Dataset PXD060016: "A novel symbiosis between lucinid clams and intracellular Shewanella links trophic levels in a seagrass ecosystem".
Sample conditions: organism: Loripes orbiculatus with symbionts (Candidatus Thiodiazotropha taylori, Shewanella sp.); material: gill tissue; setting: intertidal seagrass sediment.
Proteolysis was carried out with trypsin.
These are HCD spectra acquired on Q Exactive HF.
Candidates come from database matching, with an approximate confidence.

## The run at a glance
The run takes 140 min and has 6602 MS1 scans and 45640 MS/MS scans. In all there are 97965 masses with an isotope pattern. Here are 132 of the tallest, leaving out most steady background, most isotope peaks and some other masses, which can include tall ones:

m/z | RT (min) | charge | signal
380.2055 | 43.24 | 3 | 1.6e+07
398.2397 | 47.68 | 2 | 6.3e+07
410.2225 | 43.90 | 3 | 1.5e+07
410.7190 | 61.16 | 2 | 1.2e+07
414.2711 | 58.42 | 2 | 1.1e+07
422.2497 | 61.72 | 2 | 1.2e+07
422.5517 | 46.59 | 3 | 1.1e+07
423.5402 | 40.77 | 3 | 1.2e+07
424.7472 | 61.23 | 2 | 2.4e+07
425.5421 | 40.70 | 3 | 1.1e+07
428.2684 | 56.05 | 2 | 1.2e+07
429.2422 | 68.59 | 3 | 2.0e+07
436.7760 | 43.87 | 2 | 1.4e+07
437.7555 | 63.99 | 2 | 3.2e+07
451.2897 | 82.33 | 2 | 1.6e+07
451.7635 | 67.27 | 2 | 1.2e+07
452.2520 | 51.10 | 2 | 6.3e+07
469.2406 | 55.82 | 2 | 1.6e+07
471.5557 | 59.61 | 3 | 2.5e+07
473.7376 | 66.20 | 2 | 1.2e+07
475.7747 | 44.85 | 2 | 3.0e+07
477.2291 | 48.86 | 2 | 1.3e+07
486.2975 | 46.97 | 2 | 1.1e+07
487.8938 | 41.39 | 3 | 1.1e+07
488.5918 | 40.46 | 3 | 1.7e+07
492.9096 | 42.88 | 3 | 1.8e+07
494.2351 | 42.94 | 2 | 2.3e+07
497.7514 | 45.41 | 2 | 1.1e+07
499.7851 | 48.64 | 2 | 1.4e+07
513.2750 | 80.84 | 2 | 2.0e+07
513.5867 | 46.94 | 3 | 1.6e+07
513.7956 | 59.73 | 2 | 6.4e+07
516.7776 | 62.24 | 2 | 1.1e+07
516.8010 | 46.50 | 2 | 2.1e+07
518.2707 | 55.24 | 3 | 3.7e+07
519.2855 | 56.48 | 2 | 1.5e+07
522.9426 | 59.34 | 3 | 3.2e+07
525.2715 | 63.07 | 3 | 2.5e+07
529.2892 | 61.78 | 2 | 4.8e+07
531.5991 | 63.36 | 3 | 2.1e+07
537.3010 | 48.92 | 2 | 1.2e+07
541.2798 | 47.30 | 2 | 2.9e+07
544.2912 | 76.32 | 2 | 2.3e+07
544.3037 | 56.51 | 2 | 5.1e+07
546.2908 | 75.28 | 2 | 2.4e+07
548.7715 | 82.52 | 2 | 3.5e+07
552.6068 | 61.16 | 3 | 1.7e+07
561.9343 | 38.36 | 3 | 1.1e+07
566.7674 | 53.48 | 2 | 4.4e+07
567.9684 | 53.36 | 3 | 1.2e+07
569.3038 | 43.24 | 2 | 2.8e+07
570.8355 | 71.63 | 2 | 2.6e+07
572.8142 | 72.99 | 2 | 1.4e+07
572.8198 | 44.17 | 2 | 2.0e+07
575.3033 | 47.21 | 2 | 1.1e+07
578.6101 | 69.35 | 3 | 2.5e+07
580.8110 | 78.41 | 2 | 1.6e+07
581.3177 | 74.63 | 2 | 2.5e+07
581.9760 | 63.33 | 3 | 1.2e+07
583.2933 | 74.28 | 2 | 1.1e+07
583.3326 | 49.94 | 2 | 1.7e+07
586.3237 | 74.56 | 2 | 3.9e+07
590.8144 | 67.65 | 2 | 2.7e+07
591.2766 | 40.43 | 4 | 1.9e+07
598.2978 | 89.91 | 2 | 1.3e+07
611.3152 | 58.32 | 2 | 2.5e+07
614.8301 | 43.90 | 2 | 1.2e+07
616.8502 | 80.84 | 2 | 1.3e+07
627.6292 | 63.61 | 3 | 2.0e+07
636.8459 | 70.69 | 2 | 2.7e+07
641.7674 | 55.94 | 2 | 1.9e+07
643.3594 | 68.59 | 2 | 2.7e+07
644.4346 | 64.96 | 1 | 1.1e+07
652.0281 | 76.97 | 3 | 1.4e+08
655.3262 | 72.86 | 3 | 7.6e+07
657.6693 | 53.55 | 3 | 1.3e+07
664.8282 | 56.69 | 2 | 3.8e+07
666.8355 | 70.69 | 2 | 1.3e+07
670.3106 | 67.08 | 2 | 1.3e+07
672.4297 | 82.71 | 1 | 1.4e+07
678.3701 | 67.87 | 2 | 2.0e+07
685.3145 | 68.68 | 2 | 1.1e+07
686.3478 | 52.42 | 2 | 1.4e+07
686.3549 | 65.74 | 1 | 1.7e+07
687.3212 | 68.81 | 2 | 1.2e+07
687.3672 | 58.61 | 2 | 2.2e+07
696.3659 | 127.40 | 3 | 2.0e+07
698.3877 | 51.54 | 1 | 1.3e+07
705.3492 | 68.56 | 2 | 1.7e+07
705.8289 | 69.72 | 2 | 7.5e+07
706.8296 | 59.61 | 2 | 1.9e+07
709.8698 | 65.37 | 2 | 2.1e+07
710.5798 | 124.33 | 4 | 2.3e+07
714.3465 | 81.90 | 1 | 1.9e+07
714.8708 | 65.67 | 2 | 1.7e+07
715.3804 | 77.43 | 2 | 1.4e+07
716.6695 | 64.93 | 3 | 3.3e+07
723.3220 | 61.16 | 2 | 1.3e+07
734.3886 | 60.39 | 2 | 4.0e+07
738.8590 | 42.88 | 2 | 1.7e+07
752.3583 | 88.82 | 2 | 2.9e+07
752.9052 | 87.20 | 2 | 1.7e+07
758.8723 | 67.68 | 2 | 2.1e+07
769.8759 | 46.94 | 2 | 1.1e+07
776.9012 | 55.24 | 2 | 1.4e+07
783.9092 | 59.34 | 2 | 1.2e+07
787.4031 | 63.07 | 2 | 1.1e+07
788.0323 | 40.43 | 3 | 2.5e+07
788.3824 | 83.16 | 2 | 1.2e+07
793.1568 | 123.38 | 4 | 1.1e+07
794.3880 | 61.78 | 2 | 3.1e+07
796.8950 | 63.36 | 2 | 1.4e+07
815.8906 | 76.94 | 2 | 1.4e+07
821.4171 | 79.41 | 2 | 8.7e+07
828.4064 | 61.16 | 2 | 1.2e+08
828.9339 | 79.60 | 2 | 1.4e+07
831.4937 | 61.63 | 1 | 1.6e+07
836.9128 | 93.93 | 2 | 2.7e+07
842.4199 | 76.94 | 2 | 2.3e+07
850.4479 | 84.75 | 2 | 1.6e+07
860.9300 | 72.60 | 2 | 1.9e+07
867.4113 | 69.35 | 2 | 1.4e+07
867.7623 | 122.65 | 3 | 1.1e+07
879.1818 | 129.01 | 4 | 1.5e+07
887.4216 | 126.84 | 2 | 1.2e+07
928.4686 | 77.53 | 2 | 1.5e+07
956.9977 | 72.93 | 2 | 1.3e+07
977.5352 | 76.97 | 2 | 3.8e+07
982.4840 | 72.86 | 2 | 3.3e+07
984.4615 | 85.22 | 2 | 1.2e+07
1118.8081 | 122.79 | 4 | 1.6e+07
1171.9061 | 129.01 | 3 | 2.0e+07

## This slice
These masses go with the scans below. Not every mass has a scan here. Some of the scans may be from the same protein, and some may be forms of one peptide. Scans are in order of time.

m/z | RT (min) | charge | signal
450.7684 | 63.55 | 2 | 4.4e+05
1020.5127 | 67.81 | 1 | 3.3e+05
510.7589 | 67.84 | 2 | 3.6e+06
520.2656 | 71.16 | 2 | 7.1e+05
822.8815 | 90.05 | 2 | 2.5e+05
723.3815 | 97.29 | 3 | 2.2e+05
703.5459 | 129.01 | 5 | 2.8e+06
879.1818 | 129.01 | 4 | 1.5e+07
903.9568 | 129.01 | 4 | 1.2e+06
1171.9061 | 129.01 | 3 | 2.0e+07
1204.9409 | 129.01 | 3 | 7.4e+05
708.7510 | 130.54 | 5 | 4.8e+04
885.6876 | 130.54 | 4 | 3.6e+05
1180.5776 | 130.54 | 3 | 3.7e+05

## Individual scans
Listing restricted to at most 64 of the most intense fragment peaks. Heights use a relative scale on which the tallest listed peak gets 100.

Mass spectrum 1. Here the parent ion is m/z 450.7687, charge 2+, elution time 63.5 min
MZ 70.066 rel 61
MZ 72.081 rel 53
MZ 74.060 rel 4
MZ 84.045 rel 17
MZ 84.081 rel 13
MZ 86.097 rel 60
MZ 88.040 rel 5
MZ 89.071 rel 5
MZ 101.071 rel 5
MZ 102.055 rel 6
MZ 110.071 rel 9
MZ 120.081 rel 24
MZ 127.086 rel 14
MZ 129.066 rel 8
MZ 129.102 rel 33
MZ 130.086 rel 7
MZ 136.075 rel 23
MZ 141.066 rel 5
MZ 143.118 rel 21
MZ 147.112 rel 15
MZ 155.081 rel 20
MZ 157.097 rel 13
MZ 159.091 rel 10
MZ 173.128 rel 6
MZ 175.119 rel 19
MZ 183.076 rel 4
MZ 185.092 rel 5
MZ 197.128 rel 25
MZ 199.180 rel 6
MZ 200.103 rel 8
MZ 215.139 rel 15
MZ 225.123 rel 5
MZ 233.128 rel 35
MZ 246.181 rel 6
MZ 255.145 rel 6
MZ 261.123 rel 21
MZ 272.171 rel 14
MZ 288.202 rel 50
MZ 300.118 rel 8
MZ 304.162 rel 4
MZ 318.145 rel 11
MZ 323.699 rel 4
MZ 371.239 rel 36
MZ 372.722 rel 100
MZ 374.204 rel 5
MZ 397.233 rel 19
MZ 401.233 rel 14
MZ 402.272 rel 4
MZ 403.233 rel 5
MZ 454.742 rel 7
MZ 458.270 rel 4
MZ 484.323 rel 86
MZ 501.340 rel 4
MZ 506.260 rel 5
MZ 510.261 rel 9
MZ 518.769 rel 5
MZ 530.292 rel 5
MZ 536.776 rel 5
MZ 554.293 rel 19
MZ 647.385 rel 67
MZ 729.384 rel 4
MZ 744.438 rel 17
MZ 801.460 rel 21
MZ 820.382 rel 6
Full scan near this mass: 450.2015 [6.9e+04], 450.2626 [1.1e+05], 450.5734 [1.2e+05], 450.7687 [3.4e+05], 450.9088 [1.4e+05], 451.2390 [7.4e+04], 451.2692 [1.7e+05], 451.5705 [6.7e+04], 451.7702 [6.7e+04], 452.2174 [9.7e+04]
Best hit: VGPYIVPR
Estimated probability: 99%
Source protein: 3-oxoacyl-[acyl-carrier-protein] synthase 1 (fabB, A0AAD1K982, Shewanella algae)
Labelled peaks: [(372.722, "y6++"), (484.323, "y4"), (647.385, "y5"), (70.066, "P immonium"), (86.097, "L/I immonium"), (72.081, "V immonium"), (371.239, "y3"), (233.128, "int PY-CO"), (129.102, "a2"), (197.128, "int VP"), (136.075, "Y immonium"), (261.123, "int PY"), (801.460, "y7"), (155.081, "int GP"), (175.119, "y1"), (744.438, "y6"), (272.171, "y2"), (401.233, "y7++"), (127.086, "int GP-CO"), (157.097, "b2"), (318.145, "int GPY"), (255.145, "y2-NH3"), (530.292, "b5"), (374.204, "int PYI")]

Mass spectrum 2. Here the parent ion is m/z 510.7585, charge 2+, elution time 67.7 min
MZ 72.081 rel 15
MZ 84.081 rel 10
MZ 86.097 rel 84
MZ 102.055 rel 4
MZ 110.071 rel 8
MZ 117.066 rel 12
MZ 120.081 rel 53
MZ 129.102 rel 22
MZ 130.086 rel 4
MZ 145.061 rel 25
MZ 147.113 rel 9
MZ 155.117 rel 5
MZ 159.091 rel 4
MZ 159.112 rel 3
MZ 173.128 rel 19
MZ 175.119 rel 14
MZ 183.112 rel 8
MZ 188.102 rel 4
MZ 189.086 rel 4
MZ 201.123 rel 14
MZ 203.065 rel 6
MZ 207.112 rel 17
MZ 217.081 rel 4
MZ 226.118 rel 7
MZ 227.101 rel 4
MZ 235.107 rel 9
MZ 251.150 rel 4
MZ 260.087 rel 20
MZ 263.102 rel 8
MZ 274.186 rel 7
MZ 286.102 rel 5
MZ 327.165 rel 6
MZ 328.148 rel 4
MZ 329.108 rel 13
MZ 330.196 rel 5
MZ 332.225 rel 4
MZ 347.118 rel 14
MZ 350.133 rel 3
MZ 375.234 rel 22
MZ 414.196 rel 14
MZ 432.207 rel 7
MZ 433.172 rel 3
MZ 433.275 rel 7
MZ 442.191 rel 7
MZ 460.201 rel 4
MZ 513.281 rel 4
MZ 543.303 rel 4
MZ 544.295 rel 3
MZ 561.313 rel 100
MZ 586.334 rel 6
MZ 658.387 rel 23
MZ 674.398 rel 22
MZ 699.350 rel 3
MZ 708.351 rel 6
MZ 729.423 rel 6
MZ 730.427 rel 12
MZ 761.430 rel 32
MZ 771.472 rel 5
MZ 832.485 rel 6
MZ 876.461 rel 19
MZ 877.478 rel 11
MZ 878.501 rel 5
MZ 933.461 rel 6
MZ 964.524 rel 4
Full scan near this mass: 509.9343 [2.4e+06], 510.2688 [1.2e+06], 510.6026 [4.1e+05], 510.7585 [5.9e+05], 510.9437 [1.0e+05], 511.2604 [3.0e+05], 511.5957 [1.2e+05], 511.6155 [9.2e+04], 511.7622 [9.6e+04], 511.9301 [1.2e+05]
Best hit: SGDSIWTVR
Estimated probability: 99%
Source protein: Dissimilatory-type sulfite reductase subunit beta (dsrB, A0A9E4TBC8, Candidatus Thiodiazotropha)
Labelled peaks: [(561.313, "y4"), (86.097, "L/I immonium"), (761.430, "y6"), (145.061, "b2"), (674.398, "y5"), (375.234, "y3"), (260.087, "b3"), (876.461, "y7"), (173.128, "int SI-CO"), (72.081, "V immonium"), (347.118, "b4"), (201.123, "int SI"), (175.119, "y1"), (329.108, "b4-H2O"), (117.066, "a2"), (183.112, "int SI-H2O"), (442.191, "b5-H2O"), (432.207, "a5"), (274.186, "y2"), (203.065, "int DS"), (159.091, "W immonium"), (543.303, "y4-H2O"), (460.201, "b5")]

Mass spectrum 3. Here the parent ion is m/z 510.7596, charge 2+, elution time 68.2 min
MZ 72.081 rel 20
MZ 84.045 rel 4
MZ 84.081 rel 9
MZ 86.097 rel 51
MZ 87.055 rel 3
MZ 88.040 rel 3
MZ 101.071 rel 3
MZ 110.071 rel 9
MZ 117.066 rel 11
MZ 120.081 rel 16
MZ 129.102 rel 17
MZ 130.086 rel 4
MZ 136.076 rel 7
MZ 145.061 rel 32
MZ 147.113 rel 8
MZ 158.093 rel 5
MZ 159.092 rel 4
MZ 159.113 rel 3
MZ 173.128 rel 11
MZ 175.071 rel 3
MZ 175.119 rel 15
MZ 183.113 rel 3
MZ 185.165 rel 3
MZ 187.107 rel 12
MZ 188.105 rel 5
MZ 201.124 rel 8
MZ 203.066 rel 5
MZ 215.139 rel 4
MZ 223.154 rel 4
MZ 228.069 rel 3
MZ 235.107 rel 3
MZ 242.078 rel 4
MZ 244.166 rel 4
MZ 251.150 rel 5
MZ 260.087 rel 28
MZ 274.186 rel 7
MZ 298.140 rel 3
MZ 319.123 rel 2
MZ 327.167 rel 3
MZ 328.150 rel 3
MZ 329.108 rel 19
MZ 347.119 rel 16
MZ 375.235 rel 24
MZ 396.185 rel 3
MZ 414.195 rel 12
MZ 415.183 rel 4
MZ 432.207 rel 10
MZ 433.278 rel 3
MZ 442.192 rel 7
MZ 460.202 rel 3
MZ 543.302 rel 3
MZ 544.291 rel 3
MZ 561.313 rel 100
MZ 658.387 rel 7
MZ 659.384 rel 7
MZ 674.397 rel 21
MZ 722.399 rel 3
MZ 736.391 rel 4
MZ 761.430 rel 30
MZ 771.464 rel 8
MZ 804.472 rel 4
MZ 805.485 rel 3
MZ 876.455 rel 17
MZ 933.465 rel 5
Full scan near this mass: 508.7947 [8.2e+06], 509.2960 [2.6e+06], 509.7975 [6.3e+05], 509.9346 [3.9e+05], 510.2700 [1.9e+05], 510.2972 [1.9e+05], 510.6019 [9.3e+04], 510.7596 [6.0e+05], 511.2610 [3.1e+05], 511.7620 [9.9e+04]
Same precursor as scan 2. Recurring here: scan 2's b5, y1, y2, y3, y4, y5, y6 and y7.
Best hit: SGDSIWTVR
Estimated probability: 99%
Source protein: Dissimilatory-type sulfite reductase subunit beta (dsrB, A0A9E4TBC8, Candidatus Thiodiazotropha)
Labelled peaks: [(561.313, "y4"), (86.097, "L/I immonium"), (145.061, "b2"), (761.430, "y6"), (260.087, "b3"), (375.235, "y3"), (674.397, "y5"), (72.081, "V immonium"), (329.108, "b4-H2O"), (876.455, "y7"), (347.119, "b4"), (175.119, "y1"), (173.128, "int SI-CO"), (117.066, "a2"), (432.207, "a5"), (201.124, "int SI"), (274.186, "y2"), (442.192, "b5-H2O"), (158.093, "y1-NH3"), (203.066, "int DS"), (159.092, "W immonium"), (242.078, "b3-H2O"), (183.113, "int SI-H2O"), (543.302, "y4-H2O"), (88.040, "D immonium"), (175.071, "int DS-CO"), (544.291, "y4-NH3"), (460.202, "b5"), (319.123, "a4")]

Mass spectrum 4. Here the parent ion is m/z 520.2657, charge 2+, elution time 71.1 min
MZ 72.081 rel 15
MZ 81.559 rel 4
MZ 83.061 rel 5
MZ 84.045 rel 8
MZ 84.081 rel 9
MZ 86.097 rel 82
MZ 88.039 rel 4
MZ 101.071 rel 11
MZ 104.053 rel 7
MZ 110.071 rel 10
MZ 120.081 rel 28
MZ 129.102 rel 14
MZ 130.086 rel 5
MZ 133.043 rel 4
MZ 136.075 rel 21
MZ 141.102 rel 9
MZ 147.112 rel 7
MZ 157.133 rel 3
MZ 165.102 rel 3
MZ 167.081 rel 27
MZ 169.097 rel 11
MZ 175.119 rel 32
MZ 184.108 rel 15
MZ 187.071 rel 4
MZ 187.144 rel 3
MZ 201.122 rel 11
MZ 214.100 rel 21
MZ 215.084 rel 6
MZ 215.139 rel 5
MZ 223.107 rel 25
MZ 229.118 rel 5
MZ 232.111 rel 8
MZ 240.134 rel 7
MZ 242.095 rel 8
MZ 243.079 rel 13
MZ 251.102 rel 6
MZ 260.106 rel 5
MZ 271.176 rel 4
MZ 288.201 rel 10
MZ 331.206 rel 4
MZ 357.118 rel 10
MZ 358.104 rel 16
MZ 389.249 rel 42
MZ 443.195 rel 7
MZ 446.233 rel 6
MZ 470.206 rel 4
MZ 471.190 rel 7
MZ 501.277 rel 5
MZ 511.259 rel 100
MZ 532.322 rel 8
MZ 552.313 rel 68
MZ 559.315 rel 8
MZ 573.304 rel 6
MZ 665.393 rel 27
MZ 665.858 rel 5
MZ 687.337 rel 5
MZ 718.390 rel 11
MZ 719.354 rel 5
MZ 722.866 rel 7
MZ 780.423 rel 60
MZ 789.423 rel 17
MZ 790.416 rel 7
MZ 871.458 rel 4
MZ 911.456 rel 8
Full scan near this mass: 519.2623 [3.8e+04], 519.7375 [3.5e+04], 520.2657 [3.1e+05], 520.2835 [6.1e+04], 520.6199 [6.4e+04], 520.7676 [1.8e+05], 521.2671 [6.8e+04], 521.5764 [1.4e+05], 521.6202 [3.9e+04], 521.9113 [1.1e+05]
Best hit: QMDLYTIR
Estimated probability: 99%
Source protein: Dissimilatory-type sulfite reductase subunit beta (dsrB, A0A9E4TBC8, Candidatus Thiodiazotropha)
Labelled peaks: [(511.259, "precursor-H2O++"), (86.097, "L/I immonium"), (552.313, "y4"), (780.423, "y6"), (389.249, "y3"), (175.119, "y1"), (665.393, "y5"), (136.075, "Y immonium"), (358.104, "b3-NH3"), (243.079, "b2-NH3"), (101.071, "a1"), (201.122, "int DL-CO"), (357.118, "b3-H2O"), (288.201, "y2"), (232.111, "a2"), (242.095, "b2-H2O"), (911.456, "y7"), (84.045, "Q-NH3 immonium"), (104.053, "M immonium"), (471.190, "b4-NH3"), (229.118, "int DL"), (260.106, "b2"), (215.139, "int TI"), (271.176, "y2-NH3"), (470.206, "b4-H2O"), (88.039, "D immonium"), (187.144, "int TI-CO")]

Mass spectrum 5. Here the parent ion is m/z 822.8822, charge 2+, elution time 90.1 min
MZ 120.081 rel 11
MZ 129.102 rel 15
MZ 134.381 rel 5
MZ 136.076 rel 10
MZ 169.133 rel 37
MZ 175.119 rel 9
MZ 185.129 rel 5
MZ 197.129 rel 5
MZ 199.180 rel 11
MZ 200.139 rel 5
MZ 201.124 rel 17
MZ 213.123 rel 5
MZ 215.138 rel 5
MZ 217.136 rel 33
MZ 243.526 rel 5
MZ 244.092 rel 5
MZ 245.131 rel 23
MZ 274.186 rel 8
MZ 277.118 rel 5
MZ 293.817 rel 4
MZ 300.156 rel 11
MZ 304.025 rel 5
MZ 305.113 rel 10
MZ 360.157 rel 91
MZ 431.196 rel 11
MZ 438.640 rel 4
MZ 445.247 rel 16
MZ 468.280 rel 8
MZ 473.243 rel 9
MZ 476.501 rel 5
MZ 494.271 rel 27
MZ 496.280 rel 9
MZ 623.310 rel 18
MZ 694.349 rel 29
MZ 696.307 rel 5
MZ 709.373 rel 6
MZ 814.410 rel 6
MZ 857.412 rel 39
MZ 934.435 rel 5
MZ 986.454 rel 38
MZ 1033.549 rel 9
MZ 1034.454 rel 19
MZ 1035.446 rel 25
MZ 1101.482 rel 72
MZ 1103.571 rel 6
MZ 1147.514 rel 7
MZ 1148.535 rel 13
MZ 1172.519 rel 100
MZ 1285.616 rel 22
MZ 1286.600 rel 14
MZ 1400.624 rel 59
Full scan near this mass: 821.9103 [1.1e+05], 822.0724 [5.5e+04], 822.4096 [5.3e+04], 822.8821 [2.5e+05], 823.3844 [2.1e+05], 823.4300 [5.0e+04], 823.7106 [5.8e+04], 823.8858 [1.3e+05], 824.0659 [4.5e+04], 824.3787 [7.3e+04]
Best hit: LMDIADEYAEGYVR
Estimated probability: 99%
Source protein: Dissimilatory-type sulfite reductase subunit beta (dsrB, A0A9E4TBC8, Candidatus Thiodiazotropha)
Labelled peaks: [(1172.519, "y10"), (360.157, "b3"), (1101.482, "y9"), (1400.624, "y12"), (857.412, "y7"), (986.454, "y8"), (217.136, "a2"), (694.349, "y6"), (494.271, "y4"), (245.131, "b2"), (623.310, "y5"), (445.247, "a4"), (431.196, "int MDIA"), (300.156, "int DIA"), (136.076, "Y immonium"), (473.243, "b4"), (175.119, "y1"), (274.186, "y2"), (185.129, "int IA")]

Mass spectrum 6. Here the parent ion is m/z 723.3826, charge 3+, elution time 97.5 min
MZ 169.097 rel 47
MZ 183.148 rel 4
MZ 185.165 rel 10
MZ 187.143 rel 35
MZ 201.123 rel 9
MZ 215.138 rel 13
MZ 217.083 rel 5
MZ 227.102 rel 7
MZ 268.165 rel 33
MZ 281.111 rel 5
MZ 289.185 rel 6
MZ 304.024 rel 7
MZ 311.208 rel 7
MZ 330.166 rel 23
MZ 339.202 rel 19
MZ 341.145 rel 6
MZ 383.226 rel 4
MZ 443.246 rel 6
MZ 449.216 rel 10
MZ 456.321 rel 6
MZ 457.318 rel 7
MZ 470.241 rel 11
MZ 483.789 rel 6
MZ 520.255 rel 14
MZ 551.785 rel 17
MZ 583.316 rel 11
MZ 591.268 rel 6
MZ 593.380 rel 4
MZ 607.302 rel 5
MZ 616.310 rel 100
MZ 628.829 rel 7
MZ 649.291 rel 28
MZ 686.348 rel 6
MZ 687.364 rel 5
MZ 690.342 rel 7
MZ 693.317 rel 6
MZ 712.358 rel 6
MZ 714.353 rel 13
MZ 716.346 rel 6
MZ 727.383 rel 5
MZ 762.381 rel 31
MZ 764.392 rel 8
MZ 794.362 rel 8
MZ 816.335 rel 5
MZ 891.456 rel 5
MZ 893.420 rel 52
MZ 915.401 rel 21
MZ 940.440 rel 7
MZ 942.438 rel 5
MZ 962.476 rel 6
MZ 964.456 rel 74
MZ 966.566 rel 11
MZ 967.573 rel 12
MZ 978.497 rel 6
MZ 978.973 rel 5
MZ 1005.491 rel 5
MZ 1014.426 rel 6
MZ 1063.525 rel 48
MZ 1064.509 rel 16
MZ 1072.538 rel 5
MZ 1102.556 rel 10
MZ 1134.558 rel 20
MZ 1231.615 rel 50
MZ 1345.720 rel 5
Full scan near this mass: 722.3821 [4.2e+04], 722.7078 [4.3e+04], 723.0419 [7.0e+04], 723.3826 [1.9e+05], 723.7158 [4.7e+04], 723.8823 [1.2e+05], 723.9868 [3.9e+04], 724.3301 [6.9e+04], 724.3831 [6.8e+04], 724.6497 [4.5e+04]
Best hit: MPIESGVPEMEPYLHPVLK via the M+2 peak
Estimated probability: 30%
Not ruled out: none of these [70%]
Source protein: Dissimilatory-type sulfite reductase subunit beta (dsrB, A0A9E4TBC8, Candidatus Thiodiazotropha), if the peptide is right
Labelled peaks: [(714.353, "b7"), (967.573, "y8 iso1"), (966.566, "y8"), (940.440, "b9"), (483.789, "y8++"), (456.321, "y4"), (593.380, "y5")]

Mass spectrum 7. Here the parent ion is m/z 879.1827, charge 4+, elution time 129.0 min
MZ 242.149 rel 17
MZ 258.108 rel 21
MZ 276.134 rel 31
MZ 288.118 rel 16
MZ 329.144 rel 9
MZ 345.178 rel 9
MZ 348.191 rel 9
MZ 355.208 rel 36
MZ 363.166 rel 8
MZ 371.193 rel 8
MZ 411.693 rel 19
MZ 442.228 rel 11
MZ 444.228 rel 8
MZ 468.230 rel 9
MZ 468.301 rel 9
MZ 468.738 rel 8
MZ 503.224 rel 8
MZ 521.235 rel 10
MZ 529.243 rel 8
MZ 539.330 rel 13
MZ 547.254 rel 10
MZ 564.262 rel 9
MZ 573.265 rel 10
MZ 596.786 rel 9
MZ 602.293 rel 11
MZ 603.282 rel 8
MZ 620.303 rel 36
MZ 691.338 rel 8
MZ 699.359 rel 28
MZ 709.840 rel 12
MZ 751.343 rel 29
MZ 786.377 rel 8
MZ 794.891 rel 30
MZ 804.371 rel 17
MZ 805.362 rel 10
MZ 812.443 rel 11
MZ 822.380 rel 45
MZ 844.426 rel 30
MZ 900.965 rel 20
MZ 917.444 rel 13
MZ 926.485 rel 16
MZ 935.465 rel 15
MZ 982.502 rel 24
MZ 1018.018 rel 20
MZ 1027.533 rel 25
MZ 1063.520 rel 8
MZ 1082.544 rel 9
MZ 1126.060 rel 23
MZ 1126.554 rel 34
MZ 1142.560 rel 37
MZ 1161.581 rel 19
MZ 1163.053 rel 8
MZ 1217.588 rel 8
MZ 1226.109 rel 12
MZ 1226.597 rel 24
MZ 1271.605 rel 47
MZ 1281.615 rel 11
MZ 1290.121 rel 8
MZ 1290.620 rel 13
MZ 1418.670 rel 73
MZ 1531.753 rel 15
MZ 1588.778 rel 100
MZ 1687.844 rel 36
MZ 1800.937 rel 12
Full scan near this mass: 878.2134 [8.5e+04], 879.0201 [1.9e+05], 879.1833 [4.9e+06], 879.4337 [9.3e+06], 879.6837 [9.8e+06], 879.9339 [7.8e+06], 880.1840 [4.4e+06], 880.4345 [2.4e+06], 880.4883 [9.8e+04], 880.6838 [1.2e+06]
Best hit: FQSSAVMALQEASEAYLVGLFEDTNLC[+57.0215]AIHAK
Estimated probability: 99%
Source protein: Histone H3 (JAY77_15510, A0A9E4NMR2, Candidatus Thiodiazotropha)
Labelled peaks: [(1588.778, "y14"), (1418.670, "y12"), (1271.605, "y11"), (822.380, "b8"), (1142.560, "y10"), (355.208, "y3"), (1687.844, "y15"), (620.303, "b6"), (1126.554, "y20++ iso1"), (276.134, "b2"), (844.426, "y15++"), (794.891, "y14++"), (751.343, "b7"), (699.359, "y6"), (1027.533, "y9"), (982.502, "y17++"), (1126.060, "y20++"), (258.108, "int QE"), (900.965, "y16++"), (1018.018, "y18++"), (1161.581, "y21++"), (242.149, "int LQ"), (804.371, "b8-H2O"), (288.118, "int EAS"), (926.485, "y8"), (1531.753, "y13"), (935.465, "b9"), (539.330, "y5"), (1290.620, "y23++ iso1"), (709.840, "y12++"), (1800.937, "y16"), (602.293, "b6-H2O"), (442.228, "int ALQE"), (812.443, "y7"), (1281.615, "y23-NH3++"), (521.235, "b5"), (329.144, "int QEA"), (348.191, "int AYL"), (1082.544, "y19++"), (345.178, "int SSAV"), (1217.588, "y22-NH3++"), (363.166, "b3"), (603.282, "b6-NH3"), (371.193, "int LQE"), (1063.520, "b10"), (444.228, "int MALQ"), (786.377, "y14-NH3++"), (1290.121, "y23++"), (503.224, "b5-H2O")]

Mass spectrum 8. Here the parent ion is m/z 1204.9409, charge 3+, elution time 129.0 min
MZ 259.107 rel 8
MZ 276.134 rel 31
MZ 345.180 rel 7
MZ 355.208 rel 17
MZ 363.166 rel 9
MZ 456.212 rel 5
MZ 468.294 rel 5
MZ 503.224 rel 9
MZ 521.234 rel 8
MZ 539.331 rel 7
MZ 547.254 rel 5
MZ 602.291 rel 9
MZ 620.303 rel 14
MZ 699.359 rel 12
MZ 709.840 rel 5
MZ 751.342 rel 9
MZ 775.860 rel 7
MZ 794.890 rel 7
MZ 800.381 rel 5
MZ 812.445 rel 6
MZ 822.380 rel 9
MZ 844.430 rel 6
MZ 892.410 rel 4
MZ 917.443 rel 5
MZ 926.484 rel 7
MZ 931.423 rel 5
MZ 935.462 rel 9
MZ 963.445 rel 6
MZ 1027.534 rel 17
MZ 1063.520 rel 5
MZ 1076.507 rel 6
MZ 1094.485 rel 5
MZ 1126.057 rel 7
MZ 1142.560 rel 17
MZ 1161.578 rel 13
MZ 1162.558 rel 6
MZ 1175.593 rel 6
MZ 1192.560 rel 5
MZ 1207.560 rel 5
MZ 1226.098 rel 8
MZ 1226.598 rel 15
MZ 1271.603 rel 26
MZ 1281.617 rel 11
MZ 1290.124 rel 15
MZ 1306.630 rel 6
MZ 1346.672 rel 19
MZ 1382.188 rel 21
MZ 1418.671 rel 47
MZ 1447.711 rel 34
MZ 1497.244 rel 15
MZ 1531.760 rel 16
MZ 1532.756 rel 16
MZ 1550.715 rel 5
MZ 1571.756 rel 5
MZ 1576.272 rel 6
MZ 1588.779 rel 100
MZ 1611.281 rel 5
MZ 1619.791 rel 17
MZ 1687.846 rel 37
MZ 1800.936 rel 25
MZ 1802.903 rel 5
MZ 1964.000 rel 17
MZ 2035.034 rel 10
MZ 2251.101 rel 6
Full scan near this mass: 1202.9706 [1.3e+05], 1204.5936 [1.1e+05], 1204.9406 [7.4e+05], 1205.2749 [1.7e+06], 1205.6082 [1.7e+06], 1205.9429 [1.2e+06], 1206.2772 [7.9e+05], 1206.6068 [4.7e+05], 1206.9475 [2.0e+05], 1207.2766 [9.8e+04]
Against scan 7, the neutral mass is about 99.10 Da heavier. Recurring here: that scan's b2, b3, b5, b6, b7, b8, b9 and b10. Moved by the same mass, divided by the ion's charge: that scan's y14 to 1687.846 (y15 here), y14++ to 844.430 (y15++ here), y20++ to 1175.593 (y21++ here).
Best hit: FQSSAVMALQEASEAYLVGLFEDTNLCAIHAKR
Estimated probability: 90%
Source protein: Histone H3 (JAY77_15510, A0A9E4NMR2, Candidatus Thiodiazotropha)
Labelled peaks: [(1687.846, "y15"), (276.134, "b2"), (1497.244, "y27++"), (620.303, "b6"), (503.224, "b5-H2O"), (363.166, "b3"), (935.462, "b9"), (602.291, "b6-H2O"), (751.342, "b7"), (822.380, "b8"), (521.234, "b5"), (259.107, "b2-NH3"), (1175.593, "y21++"), (844.430, "y15++"), (1063.520, "b10"), (1192.560, "b11"), (1550.715, "b15")]

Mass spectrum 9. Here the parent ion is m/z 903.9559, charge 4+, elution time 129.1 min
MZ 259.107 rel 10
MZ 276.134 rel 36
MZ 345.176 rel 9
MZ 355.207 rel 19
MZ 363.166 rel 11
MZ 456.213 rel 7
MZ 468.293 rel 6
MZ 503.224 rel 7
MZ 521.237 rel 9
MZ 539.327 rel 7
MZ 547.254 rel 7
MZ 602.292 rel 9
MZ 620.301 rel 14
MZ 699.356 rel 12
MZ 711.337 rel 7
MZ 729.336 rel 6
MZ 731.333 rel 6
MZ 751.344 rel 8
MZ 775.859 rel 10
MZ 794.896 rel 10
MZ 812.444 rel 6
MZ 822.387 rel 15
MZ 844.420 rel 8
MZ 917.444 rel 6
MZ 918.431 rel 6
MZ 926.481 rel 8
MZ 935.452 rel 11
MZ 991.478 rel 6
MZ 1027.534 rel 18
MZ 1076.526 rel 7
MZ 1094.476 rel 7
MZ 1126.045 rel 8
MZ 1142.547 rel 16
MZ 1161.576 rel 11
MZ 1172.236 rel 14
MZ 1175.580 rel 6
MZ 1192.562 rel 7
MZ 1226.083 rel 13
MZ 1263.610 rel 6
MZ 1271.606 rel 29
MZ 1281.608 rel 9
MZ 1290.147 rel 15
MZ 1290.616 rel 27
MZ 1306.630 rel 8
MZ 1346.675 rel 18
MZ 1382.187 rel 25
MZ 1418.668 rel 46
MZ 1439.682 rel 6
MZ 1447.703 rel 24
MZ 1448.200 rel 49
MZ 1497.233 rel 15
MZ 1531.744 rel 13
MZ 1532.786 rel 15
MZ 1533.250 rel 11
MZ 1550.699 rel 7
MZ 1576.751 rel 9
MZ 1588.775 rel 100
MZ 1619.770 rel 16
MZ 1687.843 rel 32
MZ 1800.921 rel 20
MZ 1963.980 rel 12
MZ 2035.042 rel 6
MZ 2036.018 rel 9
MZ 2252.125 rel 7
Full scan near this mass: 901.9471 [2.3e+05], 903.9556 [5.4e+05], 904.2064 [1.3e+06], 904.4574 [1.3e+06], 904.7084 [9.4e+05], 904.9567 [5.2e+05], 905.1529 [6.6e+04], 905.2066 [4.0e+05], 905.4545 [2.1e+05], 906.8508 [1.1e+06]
Same neutral mass as scan 8, in a different charge state and at about the same time. Shared peaks include that scan's b8, b9, b11, b15, y15, y15++, y21++ and y27++.
Best hit: FQSSAVMALQEASEAYLVGLFEDTNLCAIHAKR
Estimated probability: 90%
Source protein: Histone H3 (JAY77_15510, A0A9E4NMR2, Candidatus Thiodiazotropha)
Labelled peaks: [(276.134, "b2"), (1687.843, "y15"), (1497.233, "y27++"), (822.387, "b8"), (620.301, "b6"), (363.166, "b3"), (935.452, "b9"), (259.107, "b2-NH3"), (345.176, "int SSAV"), (602.292, "b6-H2O"), (521.237, "b5"), (844.420, "y15++"), (751.344, "b7"), (503.224, "b5-H2O"), (1550.699, "b15"), (1192.562, "b11"), (1263.610, "b12"), (1175.580, "y21++"), (917.444, "b9-H2O"), (918.431, "b9-NH3")]

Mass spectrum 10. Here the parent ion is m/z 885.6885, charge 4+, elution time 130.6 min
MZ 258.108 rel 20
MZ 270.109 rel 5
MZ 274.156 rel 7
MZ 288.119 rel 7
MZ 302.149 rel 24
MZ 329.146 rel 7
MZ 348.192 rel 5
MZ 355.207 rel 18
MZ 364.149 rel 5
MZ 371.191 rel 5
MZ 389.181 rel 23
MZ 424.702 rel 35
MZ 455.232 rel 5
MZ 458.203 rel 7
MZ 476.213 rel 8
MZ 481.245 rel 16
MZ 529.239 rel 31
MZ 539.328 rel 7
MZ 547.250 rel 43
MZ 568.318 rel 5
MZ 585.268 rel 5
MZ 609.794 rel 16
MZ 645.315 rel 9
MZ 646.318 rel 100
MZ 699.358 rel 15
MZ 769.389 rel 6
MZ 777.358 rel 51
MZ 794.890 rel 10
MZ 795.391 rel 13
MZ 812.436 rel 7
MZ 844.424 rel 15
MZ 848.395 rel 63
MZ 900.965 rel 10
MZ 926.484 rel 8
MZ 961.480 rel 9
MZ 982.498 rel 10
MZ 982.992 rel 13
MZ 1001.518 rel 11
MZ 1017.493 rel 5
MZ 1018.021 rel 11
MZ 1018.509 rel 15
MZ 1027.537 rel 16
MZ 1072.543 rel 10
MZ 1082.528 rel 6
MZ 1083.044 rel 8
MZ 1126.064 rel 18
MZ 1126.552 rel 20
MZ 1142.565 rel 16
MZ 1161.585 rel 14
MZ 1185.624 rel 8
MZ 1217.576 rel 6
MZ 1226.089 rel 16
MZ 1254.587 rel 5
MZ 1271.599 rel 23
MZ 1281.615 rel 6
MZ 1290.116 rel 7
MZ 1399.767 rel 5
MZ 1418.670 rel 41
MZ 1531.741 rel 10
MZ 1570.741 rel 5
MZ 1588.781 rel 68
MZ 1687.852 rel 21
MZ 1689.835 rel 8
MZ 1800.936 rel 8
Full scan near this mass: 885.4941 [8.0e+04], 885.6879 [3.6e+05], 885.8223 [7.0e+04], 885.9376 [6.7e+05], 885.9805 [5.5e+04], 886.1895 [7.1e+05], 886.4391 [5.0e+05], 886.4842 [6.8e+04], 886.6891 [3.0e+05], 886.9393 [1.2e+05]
Compared with scan 7, the neutral mass is about 26.02 Da heavier. Recurring here: that scan's y16, y16++, y17++, y18++, y19++, y20++, y21++ and y23++. Moved by the same mass: that scan's b2 to 302.149, b3 to 389.181, b5 to 547.250, b6 to 646.318, b7 to 777.358.
Best hit: [+26.0157]-FQSSAVMALQEASEAYLVGLFEDTNLC[+57.0215]AIHAK
Estimated probability: 90%
Source protein: Histone H3 (JAY77_15510, A0A9E4NMR2, Candidatus Thiodiazotropha)
Labelled peaks: [(646.318, "b6"), (1588.781, "y14"), (848.395, "b8"), (777.358, "b7"), (547.250, "b5"), (1418.670, "y12"), (529.239, "b5-H2O"), (302.149, "b2"), (389.181, "b3"), (1271.599, "y11"), (1687.852, "y15"), (258.108, "int QE"), (1126.064, "y20++"), (355.207, "y3"), (1142.565, "y10"), (1027.537, "y9"), (1226.089, "y22++"), (844.424, "y15++"), (699.358, "y6"), (1161.585, "y21++"), (795.391, "y14++ iso1"), (982.992, "y17++ iso1"), (1018.021, "y18++"), (900.965, "y16++"), (982.498, "y17++"), (1531.741, "y13"), (794.890, "y14++"), (961.480, "b9"), (476.213, "b4"), (1800.936, "y16"), (926.484, "y8"), (458.203, "b4-H2O"), (288.119, "int EAS"), (812.436, "y7"), (1290.116, "y23++"), (539.328, "y5"), (274.156, "a2"), (329.146, "int QEA"), (1082.528, "y19++"), (1217.576, "y22-NH3++"), (1281.615, "y23-NH3++"), (371.191, "int LQE"), (455.232, "y8-NH3++"), (1254.587, "y11-NH3"), (364.149, "int EAY"), (270.109, "int EAS-H2O"), (348.192, "int AYL")]

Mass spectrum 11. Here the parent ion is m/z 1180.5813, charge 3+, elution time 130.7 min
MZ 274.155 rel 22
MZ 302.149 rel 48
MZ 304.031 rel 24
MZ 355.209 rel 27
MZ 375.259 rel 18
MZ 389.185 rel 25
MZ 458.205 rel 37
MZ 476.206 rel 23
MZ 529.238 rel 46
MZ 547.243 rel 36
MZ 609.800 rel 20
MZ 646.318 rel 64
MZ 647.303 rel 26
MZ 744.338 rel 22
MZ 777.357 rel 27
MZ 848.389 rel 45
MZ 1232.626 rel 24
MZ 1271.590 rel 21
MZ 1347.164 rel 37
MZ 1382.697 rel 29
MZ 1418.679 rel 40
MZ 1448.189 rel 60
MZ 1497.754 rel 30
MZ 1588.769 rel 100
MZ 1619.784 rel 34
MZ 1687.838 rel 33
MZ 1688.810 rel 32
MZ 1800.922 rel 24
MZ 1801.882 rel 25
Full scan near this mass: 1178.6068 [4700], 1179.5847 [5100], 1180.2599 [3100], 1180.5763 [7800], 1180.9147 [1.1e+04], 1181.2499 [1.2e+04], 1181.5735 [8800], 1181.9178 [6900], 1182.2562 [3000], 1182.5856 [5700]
Best hit: [+26.0157]-FQSSAVMALQEASEAYLVGLFEDTNLC[+57.0215]AIHAK
Estimated probability: 40%
Not ruled out: none of these [60%]
Source protein: Histone H3 (JAY77_15510, A0A9E4NMR2, Candidatus Thiodiazotropha), if the peptide is right
Labelled peaks: [(1588.769, "y14"), (646.318, "b6"), (302.149, "b2"), (529.238, "b5-H2O"), (848.389, "b8"), (1418.679, "y12"), (458.205, "b4-H2O"), (547.243, "b5"), (1619.784, "y30++"), (1687.838, "y15"), (1688.810, "b31-NH3++"), (355.209, "y3"), (777.357, "b7"), (389.185, "b3"), (1800.922, "y16"), (476.206, "b4"), (274.155, "a2"), (1271.590, "y11")]

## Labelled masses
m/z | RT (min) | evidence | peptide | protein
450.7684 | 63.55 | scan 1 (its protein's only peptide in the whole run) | VGPYIVPR | fabB (rests on one peptide)
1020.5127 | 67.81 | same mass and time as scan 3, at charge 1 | SGDSIWTVR | dsrB
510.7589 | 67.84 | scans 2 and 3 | SGDSIWTVR | dsrB
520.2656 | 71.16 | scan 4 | QMDLYTIR | dsrB
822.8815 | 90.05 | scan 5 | LMDIADEYAEGYVR | dsrB
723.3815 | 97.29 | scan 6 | MPIESGVPEMEPYLHPVLK via the M+2 peak (only a guess) | dsrB, if the peptide is right
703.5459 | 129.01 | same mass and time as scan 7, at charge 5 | FQSSAVMALQEASEAYLVGLFEDTNLC[+57.0215]AIHAK | Histone H3 (A0A9E4NMR2)
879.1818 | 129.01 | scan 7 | FQSSAVMALQEASEAYLVGLFEDTNLC[+57.0215]AIHAK | Histone H3 (A0A9E4NMR2)
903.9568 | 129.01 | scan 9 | FQSSAVMALQEASEAYLVGLFEDTNLCAIHAKR | Histone H3 (A0A9E4NMR2)
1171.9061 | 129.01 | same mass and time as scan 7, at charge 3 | FQSSAVMALQEASEAYLVGLFEDTNLC[+57.0215]AIHAK | Histone H3 (A0A9E4NMR2)
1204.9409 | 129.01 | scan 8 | FQSSAVMALQEASEAYLVGLFEDTNLCAIHAKR | Histone H3 (A0A9E4NMR2)
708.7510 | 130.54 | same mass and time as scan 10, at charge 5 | [+26.0157]-FQSSAVMALQEASEAYLVGLFEDTNLC[+57.0215]AIHAK | Histone H3 (A0A9E4NMR2)
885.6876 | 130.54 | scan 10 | [+26.0157]-FQSSAVMALQEASEAYLVGLFEDTNLC[+57.0215]AIHAK | Histone H3 (A0A9E4NMR2)
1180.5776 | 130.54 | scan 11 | [+26.0157]-FQSSAVMALQEASEAYLVGLFEDTNLC[+57.0215]AIHAK (only a guess) | Histone H3 (A0A9E4NMR2), if the peptide is right

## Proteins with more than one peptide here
- Scans 2, 3, 4 and 5: 3 peptides of Dissimilatory-type sulfite reductase subunit beta (dsrB, A0A9E4TBC8, Candidatus Thiodiazotropha). These scans cover residues 47-55, 61-68 and 70-83 of its 311 residues. Scan 6 may belong here too.
- Scans 7, 8, 9 and 10: 2 peptides of Histone H3 (JAY77_15510, A0A9E4NMR2, Candidatus Thiodiazotropha). These scans cover residues 85-117 of its 136 residues. Scan 11 may belong here too.